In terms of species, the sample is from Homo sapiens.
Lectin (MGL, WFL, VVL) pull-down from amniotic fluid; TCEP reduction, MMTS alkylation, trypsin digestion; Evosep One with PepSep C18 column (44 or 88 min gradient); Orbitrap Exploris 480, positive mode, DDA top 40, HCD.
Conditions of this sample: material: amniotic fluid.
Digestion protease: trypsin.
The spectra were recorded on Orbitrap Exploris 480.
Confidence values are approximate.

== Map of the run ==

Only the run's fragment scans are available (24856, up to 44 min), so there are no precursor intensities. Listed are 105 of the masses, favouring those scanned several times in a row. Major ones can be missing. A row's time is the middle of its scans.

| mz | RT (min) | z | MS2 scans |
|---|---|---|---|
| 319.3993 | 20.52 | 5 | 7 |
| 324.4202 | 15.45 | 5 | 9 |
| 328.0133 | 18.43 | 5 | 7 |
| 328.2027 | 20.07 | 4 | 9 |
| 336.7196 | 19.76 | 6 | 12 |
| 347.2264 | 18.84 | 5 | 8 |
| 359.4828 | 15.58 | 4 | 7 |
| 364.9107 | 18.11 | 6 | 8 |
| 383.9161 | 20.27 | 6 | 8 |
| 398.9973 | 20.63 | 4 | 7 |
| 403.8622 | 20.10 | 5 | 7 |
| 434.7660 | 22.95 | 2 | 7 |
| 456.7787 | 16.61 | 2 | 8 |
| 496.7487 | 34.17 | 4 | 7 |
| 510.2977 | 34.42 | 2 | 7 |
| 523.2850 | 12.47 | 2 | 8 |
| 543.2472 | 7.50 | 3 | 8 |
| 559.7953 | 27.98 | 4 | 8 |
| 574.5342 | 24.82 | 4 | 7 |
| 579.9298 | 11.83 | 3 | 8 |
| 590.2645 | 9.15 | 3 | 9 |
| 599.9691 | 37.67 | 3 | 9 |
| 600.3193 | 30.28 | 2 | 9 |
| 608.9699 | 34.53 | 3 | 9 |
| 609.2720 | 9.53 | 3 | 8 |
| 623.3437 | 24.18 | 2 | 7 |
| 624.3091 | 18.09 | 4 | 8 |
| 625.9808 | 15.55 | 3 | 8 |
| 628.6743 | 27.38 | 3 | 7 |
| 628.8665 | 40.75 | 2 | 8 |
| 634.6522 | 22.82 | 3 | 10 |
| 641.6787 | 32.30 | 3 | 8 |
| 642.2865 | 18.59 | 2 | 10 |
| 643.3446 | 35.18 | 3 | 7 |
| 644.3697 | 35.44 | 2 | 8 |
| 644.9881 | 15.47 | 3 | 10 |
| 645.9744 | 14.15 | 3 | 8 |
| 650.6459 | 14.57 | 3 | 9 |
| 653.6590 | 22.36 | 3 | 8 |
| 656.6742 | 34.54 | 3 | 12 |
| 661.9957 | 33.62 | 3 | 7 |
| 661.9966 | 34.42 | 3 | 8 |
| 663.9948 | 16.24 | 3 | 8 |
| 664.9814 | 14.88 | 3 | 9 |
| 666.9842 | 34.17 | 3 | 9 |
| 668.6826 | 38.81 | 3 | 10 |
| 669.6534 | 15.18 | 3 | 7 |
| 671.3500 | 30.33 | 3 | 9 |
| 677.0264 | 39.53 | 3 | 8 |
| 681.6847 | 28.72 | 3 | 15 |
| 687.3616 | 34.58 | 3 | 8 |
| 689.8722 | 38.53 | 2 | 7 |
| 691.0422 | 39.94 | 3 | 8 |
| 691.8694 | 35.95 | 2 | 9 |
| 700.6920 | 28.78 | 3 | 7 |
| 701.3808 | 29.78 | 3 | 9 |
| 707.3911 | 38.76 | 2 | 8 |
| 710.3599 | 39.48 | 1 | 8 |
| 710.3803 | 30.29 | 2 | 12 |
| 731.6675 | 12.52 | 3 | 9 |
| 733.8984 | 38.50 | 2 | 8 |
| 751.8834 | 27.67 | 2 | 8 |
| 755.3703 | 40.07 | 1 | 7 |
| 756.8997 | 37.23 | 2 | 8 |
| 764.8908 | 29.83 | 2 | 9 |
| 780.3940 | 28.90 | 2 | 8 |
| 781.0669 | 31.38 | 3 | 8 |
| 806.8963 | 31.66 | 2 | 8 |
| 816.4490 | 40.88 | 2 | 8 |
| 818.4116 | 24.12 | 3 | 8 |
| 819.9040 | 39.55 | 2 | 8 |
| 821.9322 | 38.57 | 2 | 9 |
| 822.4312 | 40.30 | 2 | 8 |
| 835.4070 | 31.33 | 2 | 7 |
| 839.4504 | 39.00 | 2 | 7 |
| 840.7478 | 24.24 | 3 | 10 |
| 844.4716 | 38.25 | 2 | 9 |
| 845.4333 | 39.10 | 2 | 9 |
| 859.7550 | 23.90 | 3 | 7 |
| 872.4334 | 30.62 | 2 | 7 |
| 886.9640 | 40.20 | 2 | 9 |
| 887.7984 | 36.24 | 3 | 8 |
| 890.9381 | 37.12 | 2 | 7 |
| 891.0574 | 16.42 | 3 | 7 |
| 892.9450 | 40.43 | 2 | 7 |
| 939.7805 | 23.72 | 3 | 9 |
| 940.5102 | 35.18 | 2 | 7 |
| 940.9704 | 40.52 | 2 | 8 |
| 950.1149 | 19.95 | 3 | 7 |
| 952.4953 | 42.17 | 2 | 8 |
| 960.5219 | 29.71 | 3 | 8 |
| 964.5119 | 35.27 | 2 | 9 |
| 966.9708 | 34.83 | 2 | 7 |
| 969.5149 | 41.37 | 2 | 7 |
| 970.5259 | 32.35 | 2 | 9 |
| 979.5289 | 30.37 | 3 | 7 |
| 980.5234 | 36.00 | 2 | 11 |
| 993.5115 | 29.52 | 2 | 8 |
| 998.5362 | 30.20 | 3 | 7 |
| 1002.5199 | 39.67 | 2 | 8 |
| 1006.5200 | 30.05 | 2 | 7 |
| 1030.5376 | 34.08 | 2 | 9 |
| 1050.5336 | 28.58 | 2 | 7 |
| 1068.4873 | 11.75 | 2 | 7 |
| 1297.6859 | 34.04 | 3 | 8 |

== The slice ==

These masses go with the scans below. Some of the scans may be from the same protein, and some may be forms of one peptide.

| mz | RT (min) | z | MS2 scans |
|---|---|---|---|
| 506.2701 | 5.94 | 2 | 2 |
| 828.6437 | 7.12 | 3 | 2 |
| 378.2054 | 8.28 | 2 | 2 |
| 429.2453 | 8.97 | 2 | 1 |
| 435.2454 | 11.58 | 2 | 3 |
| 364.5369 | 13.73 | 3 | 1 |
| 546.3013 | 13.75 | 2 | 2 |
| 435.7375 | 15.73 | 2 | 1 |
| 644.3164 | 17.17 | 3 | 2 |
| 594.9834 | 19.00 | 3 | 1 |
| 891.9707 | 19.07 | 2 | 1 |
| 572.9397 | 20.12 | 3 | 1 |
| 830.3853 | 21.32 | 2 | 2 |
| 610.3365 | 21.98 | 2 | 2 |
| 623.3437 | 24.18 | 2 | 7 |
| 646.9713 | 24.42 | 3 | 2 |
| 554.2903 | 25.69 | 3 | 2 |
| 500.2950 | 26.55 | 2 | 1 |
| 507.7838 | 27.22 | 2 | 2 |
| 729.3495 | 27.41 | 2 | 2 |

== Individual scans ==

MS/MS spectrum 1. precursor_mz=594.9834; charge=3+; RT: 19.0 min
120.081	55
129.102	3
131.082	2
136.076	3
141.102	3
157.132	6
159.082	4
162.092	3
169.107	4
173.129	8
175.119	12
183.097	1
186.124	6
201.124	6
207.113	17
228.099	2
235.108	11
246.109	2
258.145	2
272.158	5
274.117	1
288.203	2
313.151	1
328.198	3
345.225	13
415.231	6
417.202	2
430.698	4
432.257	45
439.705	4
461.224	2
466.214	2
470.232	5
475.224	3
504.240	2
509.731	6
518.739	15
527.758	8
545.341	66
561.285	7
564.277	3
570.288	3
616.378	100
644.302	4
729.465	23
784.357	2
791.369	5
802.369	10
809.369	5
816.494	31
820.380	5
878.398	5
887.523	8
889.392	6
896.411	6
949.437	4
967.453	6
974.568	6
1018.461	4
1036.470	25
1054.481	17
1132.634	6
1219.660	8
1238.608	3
Matches:
- FSGSK(cam)SGTSASLAISGLR (medium)
- (cam)-FSGSKSGTSASLAISGLR (very low)
The peaks do not settle the modification site.
Protein: Immunoglobulin lambda variable 1-47 (IGLV1-47, P01700), if the peptide is right
Peak labels (first sequence): 120.081 = imm F, 173.129 = internal-SL-CO, 175.119 = y1, 201.124 = internal-SL, 207.113 = a2, 228.099 = internal-SGT-H2O, 235.108 = b2, 246.109 = internal-SGT, 258.145 = internal-ISG, 274.117 = b3-H2O, 288.203 = y2, 328.198 = y3-NH3, 345.225 = y3, 415.231 = y4-NH3, 432.257 = y4, 439.705 = b9-H2O^2, 475.224 = b10-H2O^2, 518.739 = b11-H2O^2, 545.341 = y5, 564.277 = b5, 616.378 = y6, 729.465 = y7, 791.369 = b8-H2O, 816.494 = y8, 878.398 = b9-H2O, 887.523 = y9, 896.411 = b9, 949.437 = b10-H2O, 967.453 = b10, 974.568 = y10, 1036.470 = b11-H2O, 1054.481 = b11, 1132.634 = y12, 1219.660 = y13, 1238.608 = b13

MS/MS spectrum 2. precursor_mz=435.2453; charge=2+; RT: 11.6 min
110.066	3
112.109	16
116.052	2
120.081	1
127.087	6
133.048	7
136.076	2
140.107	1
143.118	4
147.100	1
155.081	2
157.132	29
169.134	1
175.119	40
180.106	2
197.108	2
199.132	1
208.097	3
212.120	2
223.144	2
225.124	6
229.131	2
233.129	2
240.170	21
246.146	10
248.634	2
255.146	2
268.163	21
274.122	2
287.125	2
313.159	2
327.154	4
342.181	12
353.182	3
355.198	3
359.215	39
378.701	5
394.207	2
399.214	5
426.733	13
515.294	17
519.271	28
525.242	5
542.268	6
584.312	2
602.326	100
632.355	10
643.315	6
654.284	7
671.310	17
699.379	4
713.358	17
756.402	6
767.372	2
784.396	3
Matches:
- (+26)-LAGSKDPR (very low)
Protein: NIPA-like protein 3 (NIPAL3, Q6P499), if the peptide is right
Peak labels: 140.107 = b1, 175.119 = y1, 240.170 = a3, 255.146 = y2-NH3, 268.163 = b3, 355.198 = b4, 426.733 = p-NH3^2, 515.294 = y4, 584.312 = y5-H2O, 602.326 = y5, 713.358 = y7-NH3

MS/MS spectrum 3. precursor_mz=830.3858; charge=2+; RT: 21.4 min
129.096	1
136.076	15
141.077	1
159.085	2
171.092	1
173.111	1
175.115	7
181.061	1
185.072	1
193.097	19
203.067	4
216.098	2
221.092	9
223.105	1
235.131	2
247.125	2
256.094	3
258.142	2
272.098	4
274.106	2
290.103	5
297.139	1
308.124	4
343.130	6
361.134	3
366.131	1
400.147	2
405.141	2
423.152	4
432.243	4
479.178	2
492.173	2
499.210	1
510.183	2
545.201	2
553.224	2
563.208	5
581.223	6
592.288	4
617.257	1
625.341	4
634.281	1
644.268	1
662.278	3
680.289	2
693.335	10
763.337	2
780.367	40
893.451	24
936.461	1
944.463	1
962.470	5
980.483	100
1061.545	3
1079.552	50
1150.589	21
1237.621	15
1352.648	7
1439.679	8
Matches:
- GYSDSAVSLSTC(cam)SGLR (high)
Protein: Disintegrin and metalloproteinase domain-containing protein 12 (ADAM12, O43184)
Peak labels: 136.076 = imm Y, 193.097 = a2, 203.067 = internal-SD, 221.092 = b2, 256.094 = internal-DSA-H2O, 274.106 = internal-DSA, 308.124 = b3, 361.134 = internal-SDSA, 366.131 = internal-YSD, 405.141 = b4-H2O, 423.152 = b4, 492.173 = b5-H2O, 510.183 = b5, 553.224 = a6, 563.208 = b6-H2O, 581.223 = b6, 592.288 = y5, 662.278 = b7-H2O, 680.289 = b7, 693.335 = y6, 763.337 = y7-NH3, 780.367 = y7, 893.451 = y8, 962.470 = y9-H2O, 980.483 = y9, 1061.545 = y10-H2O, 1079.552 = y10, 1150.589 = y11, 1237.621 = y12, 1352.648 = y13, 1439.679 = y14

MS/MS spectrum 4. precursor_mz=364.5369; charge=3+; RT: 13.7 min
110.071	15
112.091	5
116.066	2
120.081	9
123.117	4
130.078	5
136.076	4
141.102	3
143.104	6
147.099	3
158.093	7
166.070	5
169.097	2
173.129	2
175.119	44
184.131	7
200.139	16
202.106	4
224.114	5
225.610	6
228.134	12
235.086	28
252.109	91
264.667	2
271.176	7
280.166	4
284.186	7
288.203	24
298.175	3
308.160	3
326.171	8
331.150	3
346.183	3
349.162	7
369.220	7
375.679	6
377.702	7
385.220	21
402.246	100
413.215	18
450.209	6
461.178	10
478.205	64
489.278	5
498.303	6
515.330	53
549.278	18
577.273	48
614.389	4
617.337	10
Matches:
- NHPEVLNIR (high)
Protein: Disintegrin and metalloproteinase domain-containing protein 12 (ADAM12, O43184)
Peak labels: 110.071 = imm H, 158.093 = y1-NH3, 175.119 = y1, 200.139 = internal-LN-CO, 224.114 = a2, 228.134 = internal-LN, 235.086 = b2-NH3, 252.109 = b2, 271.176 = y2-NH3, 288.203 = y2, 308.160 = internal-PEV-H2O, 326.171 = internal-PEV, 331.150 = b3-H2O, 349.162 = b3, 385.220 = y3-NH3, 402.246 = y3, 450.209 = a4, 461.178 = b4-NH3, 478.205 = b4, 489.278 = y8^2, 498.303 = y4-NH3, 515.330 = y4, 549.278 = a5, 577.273 = b5

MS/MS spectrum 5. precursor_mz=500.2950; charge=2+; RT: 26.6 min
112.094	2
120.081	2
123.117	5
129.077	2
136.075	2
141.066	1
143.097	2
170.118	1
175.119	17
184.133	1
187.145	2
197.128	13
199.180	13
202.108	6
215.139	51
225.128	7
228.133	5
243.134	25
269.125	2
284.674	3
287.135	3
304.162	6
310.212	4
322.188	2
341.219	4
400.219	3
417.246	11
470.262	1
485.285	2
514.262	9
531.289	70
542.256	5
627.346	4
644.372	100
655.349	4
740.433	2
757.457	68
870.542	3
Matches:
- ELIINLER (high)
Protein: Disintegrin and metalloproteinase domain-containing protein 12 (ADAM12, O43184)
Peak labels: 175.119 = y1, 215.139 = a2, 228.133 = internal-IN, 243.134 = b2, 287.135 = y2-NH3, 304.162 = y2, 341.219 = internal-IIN, 400.219 = y3-NH3, 417.246 = y3, 470.262 = internal-INLE, 514.262 = y4-NH3, 531.289 = y4, 627.346 = y5-NH3, 644.372 = y5, 740.433 = y6-NH3, 757.457 = y6, 870.542 = y7

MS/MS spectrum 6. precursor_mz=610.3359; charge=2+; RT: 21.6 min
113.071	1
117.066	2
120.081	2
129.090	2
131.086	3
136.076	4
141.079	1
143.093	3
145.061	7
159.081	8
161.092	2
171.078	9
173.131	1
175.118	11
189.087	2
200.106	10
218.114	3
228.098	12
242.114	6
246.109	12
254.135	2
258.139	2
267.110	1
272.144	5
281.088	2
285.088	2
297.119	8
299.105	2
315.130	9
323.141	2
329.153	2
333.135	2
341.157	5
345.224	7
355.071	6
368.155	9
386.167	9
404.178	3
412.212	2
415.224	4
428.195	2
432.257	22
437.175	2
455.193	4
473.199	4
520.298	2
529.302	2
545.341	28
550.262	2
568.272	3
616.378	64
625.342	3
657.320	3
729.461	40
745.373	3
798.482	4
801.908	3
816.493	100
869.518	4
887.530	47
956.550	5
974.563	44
Matches:
- SGTSASLAISGLR (high)
Protein: Immunoglobulin lambda variable 1-47 (IGLV1-47, P01700)
Peak labels: 117.066 = a2, 145.061 = b2, 161.092 = internal-TS-CO, 171.078 = internal-TS-H2O, 175.118 = y1, 189.087 = internal-TS, 218.114 = a3, 228.098 = b3-H2O, 246.109 = b3, 315.130 = b4-H2O, 345.224 = y3, 386.167 = b5-H2O, 404.178 = b5, 432.257 = y4, 473.199 = b6-H2O, 529.302 = y11-H2O^2, 545.341 = y5, 616.378 = y6, 657.320 = b8-H2O, 729.461 = y7, 798.482 = y8-H2O, 816.493 = y8, 869.518 = y9-H2O, 887.530 = y9, 956.550 = y10-H2O, 974.563 = y10

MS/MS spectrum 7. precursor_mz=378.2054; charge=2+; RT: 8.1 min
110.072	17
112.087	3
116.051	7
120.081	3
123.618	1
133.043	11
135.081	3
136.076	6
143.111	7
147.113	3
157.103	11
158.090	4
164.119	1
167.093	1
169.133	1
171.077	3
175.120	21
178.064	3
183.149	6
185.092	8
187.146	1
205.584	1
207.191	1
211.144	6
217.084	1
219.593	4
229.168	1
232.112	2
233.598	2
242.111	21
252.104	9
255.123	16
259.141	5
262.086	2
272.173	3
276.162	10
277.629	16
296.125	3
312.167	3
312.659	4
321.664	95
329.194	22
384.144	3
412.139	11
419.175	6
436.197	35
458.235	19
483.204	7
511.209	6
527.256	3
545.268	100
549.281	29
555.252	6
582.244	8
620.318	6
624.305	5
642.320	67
Matches:
- LPSEGPR (high)
Protein: Flavin reductase (NADPH) (BLVRB, P30043)
Peak labels: 112.087 = imm R-NH3, 175.120 = y1, 183.149 = a2, 185.092 = internal-PS, 211.144 = b2, 217.084 = internal-SE, 272.173 = y2, 312.167 = y3-NH3, 312.659 = y6-H2O^2, 321.664 = y6^2, 329.194 = y3, 458.235 = y4, 527.256 = y5-H2O, 545.268 = y5, 624.305 = y6-H2O, 642.320 = y6

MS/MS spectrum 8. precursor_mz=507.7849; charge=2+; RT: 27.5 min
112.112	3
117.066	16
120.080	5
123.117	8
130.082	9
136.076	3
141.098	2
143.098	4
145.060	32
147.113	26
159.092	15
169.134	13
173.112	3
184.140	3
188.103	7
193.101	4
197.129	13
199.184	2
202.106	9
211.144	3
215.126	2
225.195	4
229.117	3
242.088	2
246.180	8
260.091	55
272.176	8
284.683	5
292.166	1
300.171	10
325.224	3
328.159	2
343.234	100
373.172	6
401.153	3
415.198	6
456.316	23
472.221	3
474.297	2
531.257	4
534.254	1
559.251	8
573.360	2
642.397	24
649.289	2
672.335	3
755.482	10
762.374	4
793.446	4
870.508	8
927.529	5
Matches:
- SGDLWIPVK (high)
Protein: Disintegrin and metalloproteinase domain-containing protein 12 (ADAM12, O43184)
Peak labels: 117.066 = a2, 145.060 = b2, 147.113 = y1, 159.092 = imm W, 169.134 = internal-PV-CO, 197.129 = internal-PV, 211.144 = internal-IP, 229.117 = internal-DL, 246.180 = y2, 260.091 = b3, 272.176 = internal-LW-CO, 300.171 = internal-LW, 325.224 = y3-H2O, 343.234 = y3, 373.172 = b4, 415.198 = internal-DLW, 456.316 = y4, 472.221 = internal-GDLW, 531.257 = a5, 559.251 = b5, 642.397 = y5, 672.335 = b6, 755.482 = y6, 870.508 = y7, 927.529 = y8

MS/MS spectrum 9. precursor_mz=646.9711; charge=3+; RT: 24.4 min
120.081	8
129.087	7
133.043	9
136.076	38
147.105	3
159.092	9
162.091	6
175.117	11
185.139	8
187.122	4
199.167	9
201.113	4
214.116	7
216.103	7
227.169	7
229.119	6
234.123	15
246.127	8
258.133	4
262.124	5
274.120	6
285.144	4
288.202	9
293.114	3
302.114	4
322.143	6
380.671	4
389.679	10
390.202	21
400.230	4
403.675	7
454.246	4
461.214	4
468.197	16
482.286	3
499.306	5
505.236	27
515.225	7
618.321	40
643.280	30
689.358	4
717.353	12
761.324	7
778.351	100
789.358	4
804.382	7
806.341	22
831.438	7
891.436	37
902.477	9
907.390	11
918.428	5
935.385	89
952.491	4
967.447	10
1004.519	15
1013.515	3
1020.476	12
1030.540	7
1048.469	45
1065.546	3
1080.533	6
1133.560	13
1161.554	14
Matches:
- (cam)-ADRDQYELLC(cam)LDNTR (very low)
- AD(cam)RDQYELLC(cam)LDNTR (very low)
- ADRD(cam)QYELLC(cam)LDNTR (very low)
The peaks do not settle the modification site.
Protein: Serotransferrin (TF, P02787), if the peptide is right
Peak labels (first sequence): 133.043 = imm C(cam), 136.076 = imm Y, 175.117 = y1, 229.119 = internal-LD, 246.127 = internal-LC(cam)-CO, 274.120 = internal-LC(cam), 293.114 = internal-YE, 322.143 = b5^2, 380.671 = y6-H2O^2, 389.679 = y6^2, 403.675 = b6^2, 468.197 = b7^2, 505.236 = y4, 515.225 = b4, 618.321 = y5, 643.280 = b5, 761.324 = y6-NH3, 778.351 = y6, 806.341 = b6, 891.436 = y7, 907.390 = a7, 935.385 = b7, 1004.519 = y8, 1020.476 = a8, 1048.469 = b8, 1133.560 = y9, 1161.554 = b9

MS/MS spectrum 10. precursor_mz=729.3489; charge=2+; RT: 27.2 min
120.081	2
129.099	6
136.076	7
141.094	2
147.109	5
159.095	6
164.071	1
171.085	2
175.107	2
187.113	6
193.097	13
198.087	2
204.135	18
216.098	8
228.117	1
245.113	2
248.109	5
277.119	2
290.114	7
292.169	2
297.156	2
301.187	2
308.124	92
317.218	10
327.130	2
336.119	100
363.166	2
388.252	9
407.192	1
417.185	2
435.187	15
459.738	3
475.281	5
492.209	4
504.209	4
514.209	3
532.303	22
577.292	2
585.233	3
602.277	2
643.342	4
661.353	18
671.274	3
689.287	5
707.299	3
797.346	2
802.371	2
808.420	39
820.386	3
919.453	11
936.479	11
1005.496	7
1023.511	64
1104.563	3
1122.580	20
Matches: no confident match

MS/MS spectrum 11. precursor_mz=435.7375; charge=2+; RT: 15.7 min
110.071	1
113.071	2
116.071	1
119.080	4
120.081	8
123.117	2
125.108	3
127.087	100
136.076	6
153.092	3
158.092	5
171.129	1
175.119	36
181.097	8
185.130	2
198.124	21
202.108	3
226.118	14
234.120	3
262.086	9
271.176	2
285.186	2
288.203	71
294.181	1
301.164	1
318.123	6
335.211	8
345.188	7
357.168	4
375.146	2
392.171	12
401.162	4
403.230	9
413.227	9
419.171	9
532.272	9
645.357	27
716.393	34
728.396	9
Matches:
- QPLEDIR (high)
Protein: Xin actin-binding repeat-containing protein 2 (XIRP2, A4UGR9)
Peak labels: 158.092 = y1-NH3, 175.119 = y1, 198.124 = a2, 226.118 = b2, 271.176 = y2-NH3, 288.203 = y2, 403.230 = y3, 532.272 = y4, 645.357 = y5

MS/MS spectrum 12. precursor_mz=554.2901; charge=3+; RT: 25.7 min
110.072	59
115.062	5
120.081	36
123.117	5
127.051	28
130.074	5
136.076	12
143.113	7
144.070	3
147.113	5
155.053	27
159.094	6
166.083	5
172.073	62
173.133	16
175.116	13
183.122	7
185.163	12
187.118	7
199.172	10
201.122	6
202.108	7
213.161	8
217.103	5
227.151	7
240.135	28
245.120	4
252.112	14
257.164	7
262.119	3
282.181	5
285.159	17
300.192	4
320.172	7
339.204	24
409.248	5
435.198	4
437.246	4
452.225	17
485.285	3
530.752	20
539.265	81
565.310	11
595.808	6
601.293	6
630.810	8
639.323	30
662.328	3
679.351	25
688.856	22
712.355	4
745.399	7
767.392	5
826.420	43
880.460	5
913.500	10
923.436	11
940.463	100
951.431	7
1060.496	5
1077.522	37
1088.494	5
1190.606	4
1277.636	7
Matches:
- GNLVSIHNFNINYR (high)
Protein: Bone marrow proteoglycan (PRG2, P13727)
Peak labels: 110.072 = imm H, 120.081 = imm F, 136.076 = imm Y, 172.073 = b2, 175.116 = y1, 185.163 = internal-LV-CO, 201.122 = internal-SI, 213.161 = internal-LV, 257.164 = a3, 262.119 = internal-NF, 282.181 = internal-LVS-H2O, 285.159 = b3, 300.192 = internal-LVS, 320.172 = y2-H2O, 435.198 = y3-NH3, 452.225 = y3, 530.752 = y8-NH3^2, 539.265 = y8^2, 565.310 = y4, 595.808 = y9^2, 630.810 = y10-NH3^2, 639.323 = y10^2, 662.328 = y5-NH3, 679.351 = y5, 688.856 = y11^2, 745.399 = y12^2, 826.420 = y6, 923.436 = y7-NH3, 940.463 = y7, 1060.496 = y8-NH3, 1077.522 = y8, 1190.606 = y9, 1277.636 = y10

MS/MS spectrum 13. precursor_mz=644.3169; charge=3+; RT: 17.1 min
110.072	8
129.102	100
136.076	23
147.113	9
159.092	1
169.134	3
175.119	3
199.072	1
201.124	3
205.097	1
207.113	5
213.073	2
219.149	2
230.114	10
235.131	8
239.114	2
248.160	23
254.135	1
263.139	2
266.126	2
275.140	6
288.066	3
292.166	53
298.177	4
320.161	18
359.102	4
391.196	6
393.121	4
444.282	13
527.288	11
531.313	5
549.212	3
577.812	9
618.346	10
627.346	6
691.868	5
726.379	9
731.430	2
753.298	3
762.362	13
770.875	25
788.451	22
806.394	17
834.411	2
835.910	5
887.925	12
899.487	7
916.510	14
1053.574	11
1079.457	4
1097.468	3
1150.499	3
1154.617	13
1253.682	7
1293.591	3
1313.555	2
Matches:
- (cam)-VYAKGETNHNIQQESR (very low)
Protein: Xin actin-binding repeat-containing protein 2 (XIRP2, A4UGR9), if the peptide is right
Peak labels: 110.072 = imm H, 129.102 = a1, 136.076 = imm Y, 175.119 = y1, 292.166 = a2, 320.161 = b2, 391.196 = b3, 762.362 = b13-NH3^2, 770.875 = b13^2, 806.394 = b7, 887.925 = y15^2

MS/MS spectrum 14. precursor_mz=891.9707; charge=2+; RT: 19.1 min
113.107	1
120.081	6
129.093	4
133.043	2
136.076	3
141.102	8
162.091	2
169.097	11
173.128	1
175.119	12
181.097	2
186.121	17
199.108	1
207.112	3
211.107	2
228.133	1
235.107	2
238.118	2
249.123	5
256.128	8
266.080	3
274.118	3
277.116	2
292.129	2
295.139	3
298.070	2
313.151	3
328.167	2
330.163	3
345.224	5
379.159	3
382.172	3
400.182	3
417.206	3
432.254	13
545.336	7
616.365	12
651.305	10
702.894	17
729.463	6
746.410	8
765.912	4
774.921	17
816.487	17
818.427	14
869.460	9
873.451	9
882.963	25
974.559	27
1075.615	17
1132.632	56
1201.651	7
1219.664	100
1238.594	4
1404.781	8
Against scan 6, this peptide measures about 563.27 Da heavier. Shared peaks include scan 6's y1, y3, y4, y5, y7, y8 and y10.
Matches:
- FSGSK(cam)SGTSASLAISGLR (fairly high)
Protein: Immunoglobulin lambda variable 1-47 (IGLV1-47, P01700)
Peak labels: 120.081 = imm F, 175.119 = y1, 207.112 = a2, 235.107 = b2, 274.118 = b3-H2O, 292.129 = b3, 345.224 = y3, 379.159 = b4, 417.206 = internal-SGSK(cam), 432.254 = y4, 545.336 = y5, 651.305 = b6, 702.894 = y14^2, 729.463 = y7, 746.410 = y15^2, 765.912 = y16-H2O^2, 774.921 = y16^2, 816.487 = y8, 818.427 = y17^2, 882.963 = p-H2O^2, 974.559 = y10, 1075.615 = y11, 1132.632 = y12, 1201.651 = y13-H2O, 1219.664 = y13, 1238.594 = b13, 1404.781 = y14

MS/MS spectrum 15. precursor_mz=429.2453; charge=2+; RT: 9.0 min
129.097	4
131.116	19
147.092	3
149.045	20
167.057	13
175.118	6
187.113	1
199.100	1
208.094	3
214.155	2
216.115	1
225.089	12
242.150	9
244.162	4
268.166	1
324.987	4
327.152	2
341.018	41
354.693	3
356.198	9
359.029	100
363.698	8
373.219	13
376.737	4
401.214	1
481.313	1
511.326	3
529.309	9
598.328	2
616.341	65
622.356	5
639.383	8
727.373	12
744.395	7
Matches: not identified

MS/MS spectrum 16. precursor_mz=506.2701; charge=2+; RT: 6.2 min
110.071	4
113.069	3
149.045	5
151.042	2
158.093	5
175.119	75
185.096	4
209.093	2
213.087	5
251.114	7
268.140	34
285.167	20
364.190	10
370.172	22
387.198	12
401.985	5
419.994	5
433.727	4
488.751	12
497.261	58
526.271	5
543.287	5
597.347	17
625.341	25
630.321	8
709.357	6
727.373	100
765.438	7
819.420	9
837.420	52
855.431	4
Matches:
- QRPSGVPDR (high)
Protein: Immunoglobulin lambda variable 1-47 (IGLV1-47, P01700) (or a close relative)
Peak labels: 158.093 = y1-NH3, 175.119 = y1, 213.087 = internal-PD, 268.140 = b2-NH3, 285.167 = b2, 364.190 = y7^2, 370.172 = y3-NH3, 387.198 = y3, 433.727 = y8-NH3^2, 497.261 = p-H2O^2, 526.271 = b5, 543.287 = y5, 597.347 = a6, 625.341 = b6, 630.321 = y6, 709.357 = y7-H2O, 727.373 = y7, 837.420 = b8

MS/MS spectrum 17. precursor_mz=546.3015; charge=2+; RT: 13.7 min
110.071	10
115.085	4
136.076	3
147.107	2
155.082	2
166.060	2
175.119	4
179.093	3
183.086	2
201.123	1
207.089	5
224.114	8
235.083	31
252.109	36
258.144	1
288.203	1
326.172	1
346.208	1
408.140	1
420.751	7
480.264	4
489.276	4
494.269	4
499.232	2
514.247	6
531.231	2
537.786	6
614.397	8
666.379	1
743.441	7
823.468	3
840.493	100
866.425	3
The same neutral mass as scan 4, at another charge and at about the same time. The peaks in common include that scan's b2, y1, y2 and y8^2.
Matches:
- NHPEVLNIR (high)
Protein: Disintegrin and metalloproteinase domain-containing protein 12 (ADAM12, O43184)
Peak labels: 110.071 = imm H, 175.119 = y1, 224.114 = a2, 235.083 = b2-NH3, 252.109 = b2, 288.203 = y2, 326.172 = internal-PEV, 420.751 = y7^2, 489.276 = y8^2, 537.786 = p-NH3^2, 614.397 = y5, 666.379 = internal-PEVLNI, 743.441 = y6, 823.468 = y7-NH3, 840.493 = y7

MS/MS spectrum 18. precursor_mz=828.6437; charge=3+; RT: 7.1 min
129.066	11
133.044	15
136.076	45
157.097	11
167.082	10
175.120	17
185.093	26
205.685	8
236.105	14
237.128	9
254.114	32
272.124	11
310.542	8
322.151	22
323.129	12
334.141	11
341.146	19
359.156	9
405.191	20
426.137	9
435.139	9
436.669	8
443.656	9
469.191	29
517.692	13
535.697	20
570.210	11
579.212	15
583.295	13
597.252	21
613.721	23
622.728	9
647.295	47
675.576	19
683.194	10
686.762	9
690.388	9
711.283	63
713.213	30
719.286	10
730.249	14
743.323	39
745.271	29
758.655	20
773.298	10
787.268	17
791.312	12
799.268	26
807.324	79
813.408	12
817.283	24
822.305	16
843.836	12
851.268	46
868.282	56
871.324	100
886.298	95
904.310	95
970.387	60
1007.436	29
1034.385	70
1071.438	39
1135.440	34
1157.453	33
Matches:
- QHM(ox)DSDSSPSSSSTYC(cam)NQMM(diox)R (low)
- QHM(ox)DSDSSPSSSSTYC(cam)NQM(diox)MR (low)
The peaks do not settle the modification site.
Protein: Ribonuclease pancreatic (RNASE1, P07998)
Peak labels (first sequence): 133.044 = imm C(cam), 136.076 = imm Y, 157.097 = internal-SP-CO, 167.082 = internal-SP-H2O, 175.120 = y1, 185.093 = internal-SP, 254.114 = internal-SSP-H2O, 272.124 = internal-SSP, 359.156 = internal-SSPS, 443.656 = b8-H2O^2, 469.191 = y3, 517.692 = y7^2, 535.697 = b10-H2O^2, 579.212 = b11-H2O^2, 597.252 = y4, 622.728 = b12-H2O^2, 711.283 = y5, 713.213 = b6-NH3, 730.249 = b6, 799.268 = b7-H2O, 817.283 = b7, 871.324 = y6, 886.298 = b8-H2O, 904.310 = b8, 1034.385 = y7, 1135.440 = y8

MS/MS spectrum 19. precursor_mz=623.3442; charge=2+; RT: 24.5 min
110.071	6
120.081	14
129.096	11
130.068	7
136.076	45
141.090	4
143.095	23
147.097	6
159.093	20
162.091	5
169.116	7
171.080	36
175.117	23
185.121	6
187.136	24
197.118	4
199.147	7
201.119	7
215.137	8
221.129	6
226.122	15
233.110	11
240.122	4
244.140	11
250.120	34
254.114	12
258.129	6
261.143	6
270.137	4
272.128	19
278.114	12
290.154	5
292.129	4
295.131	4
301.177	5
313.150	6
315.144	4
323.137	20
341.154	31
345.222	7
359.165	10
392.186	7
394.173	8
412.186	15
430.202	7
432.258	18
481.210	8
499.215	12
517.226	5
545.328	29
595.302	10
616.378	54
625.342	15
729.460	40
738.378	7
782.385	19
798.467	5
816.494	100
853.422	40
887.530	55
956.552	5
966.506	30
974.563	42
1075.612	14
Compared with scan 6, this peptide measures about 26.02 Da heavier. The peaks in common include that scan's y1, y3, y4, y6, y7, y8, y9 and y10. Moved by the same mass: that scan's b3 to 272.128.
Matches:
- (+26)-SGTSASLAISGLR (medium)
Protein: Immunoglobulin lambda variable 1-47 (IGLV1-47, P01700), if the peptide is right
Peak labels: 175.117 = y1, 254.114 = b3-H2O, 272.128 = b3, 345.222 = y3, 412.186 = b5-H2O, 432.258 = y4, 499.215 = b6-H2O, 517.226 = b6, 616.378 = y6, 729.460 = y7, 816.494 = y8, 887.530 = y9, 956.552 = y10-H2O, 974.563 = y10, 1075.612 = y11

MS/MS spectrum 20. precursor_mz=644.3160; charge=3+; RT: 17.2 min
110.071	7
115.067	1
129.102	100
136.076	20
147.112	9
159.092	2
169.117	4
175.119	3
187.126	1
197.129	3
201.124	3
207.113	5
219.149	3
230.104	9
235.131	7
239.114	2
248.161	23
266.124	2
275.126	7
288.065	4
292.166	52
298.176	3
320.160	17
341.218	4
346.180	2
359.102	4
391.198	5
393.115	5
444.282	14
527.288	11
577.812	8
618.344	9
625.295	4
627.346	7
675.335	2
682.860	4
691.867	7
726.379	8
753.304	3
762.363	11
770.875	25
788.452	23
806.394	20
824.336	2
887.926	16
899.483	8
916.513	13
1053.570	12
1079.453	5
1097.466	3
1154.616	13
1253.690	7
Matches:
- (cam)-VYAKGETNHNIQQESR (low)
Protein: Xin actin-binding repeat-containing protein 2 (XIRP2, A4UGR9), if the peptide is right
Peak labels: 110.071 = imm H, 129.102 = a1, 136.076 = imm Y, 175.119 = y1, 292.166 = a2, 320.160 = b2, 391.198 = b3, 762.363 = b13-NH3^2, 770.875 = b13^2, 887.926 = y15^2

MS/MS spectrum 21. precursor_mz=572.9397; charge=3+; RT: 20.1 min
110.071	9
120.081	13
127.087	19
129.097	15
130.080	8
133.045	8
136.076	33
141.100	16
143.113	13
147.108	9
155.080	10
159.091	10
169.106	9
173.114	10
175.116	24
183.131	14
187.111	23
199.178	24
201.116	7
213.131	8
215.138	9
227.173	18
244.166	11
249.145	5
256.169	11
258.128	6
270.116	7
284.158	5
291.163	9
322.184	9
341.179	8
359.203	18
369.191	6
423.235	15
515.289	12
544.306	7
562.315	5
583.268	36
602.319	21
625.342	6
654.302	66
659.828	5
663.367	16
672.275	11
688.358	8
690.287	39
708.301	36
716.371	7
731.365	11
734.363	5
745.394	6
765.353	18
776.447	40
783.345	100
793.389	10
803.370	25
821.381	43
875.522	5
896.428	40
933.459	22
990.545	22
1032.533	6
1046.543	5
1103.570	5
Matches:
- (cam)-KC(cam)STSSLLEAC(cam)TFR (low)
- K(cam)C(cam)STSSLLEAC(cam)TFR (very low)
The peaks do not settle the modification site.
Protein: Serotransferrin (TF, P02787), if the peptide is right
Peak labels (first sequence): 120.081 = imm F, 227.173 = internal-LL, 322.184 = y2, 423.235 = y3, 583.268 = y4, 654.302 = y5, 690.287 = b6-H2O, 708.301 = b6, 783.345 = y6, 793.389 = a7, 803.370 = b7-H2O, 821.381 = b7, 896.428 = y7

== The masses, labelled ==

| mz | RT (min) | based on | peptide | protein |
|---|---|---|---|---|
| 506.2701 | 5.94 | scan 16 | QRPSGVPDR | IGLV1-47 (or a close relative) |
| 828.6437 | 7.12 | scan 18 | QHM(ox)DSDSSPSSSSTYC(cam)NQMM(diox)R (site uncertain) | RNASE1 |
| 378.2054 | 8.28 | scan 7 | LPSEGPR | BLVRB |
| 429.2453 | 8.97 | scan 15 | unknown | - |
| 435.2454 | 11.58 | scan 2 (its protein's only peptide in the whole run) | (+26)-LAGSKDPR (only a guess) | NIPAL3, if the peptide is right (rests on one peptide) |
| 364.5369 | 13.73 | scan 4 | NHPEVLNIR | ADAM12 |
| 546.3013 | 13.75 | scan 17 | NHPEVLNIR | ADAM12 |
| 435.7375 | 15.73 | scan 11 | QPLEDIR | XIRP2 |
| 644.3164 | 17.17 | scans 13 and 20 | (cam)-VYAKGETNHNIQQESR (only a guess) | XIRP2, if the peptide is right |
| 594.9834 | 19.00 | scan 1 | FSGSK(cam)SGTSASLAISGLR (uncertain) | IGLV1-47, if the peptide is right |
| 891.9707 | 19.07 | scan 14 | FSGSK(cam)SGTSASLAISGLR | IGLV1-47 |
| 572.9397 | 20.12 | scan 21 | (cam)-KC(cam)STSSLLEAC(cam)TFR (only a guess) | TF, if the peptide is right |
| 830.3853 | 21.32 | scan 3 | GYSDSAVSLSTC(cam)SGLR | ADAM12 |
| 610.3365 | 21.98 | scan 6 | SGTSASLAISGLR | IGLV1-47 |
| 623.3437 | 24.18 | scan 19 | (+26)-SGTSASLAISGLR (uncertain) | IGLV1-47, if the peptide is right |
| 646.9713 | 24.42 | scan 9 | (cam)-ADRDQYELLC(cam)LDNTR (only a guess) | TF, if the peptide is right |
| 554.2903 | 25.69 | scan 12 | GNLVSIHNFNINYR | PRG2 |
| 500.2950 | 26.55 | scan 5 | ELIINLER | ADAM12 |
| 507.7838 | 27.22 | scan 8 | SGDLWIPVK | ADAM12 |
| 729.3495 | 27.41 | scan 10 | unknown | - |

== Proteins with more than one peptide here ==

- Scans 3, 4, 5, 8 and 17: 4 peptides of Disintegrin and metalloproteinase domain-containing protein 12 (ADAM12, O43184). These scans cover residues 49-57, 63-71, 78-85 and 127-142 of its 909 residues.
- Scans 6, 14 and 16: 3 peptides of Immunoglobulin lambda variable 1-47 (IGLV1-47, P01700). These scans cover residues 73-99 of its 117 residues. 1 of the peptides could also come from a close relative. Scans 1 and 19 may belong here too.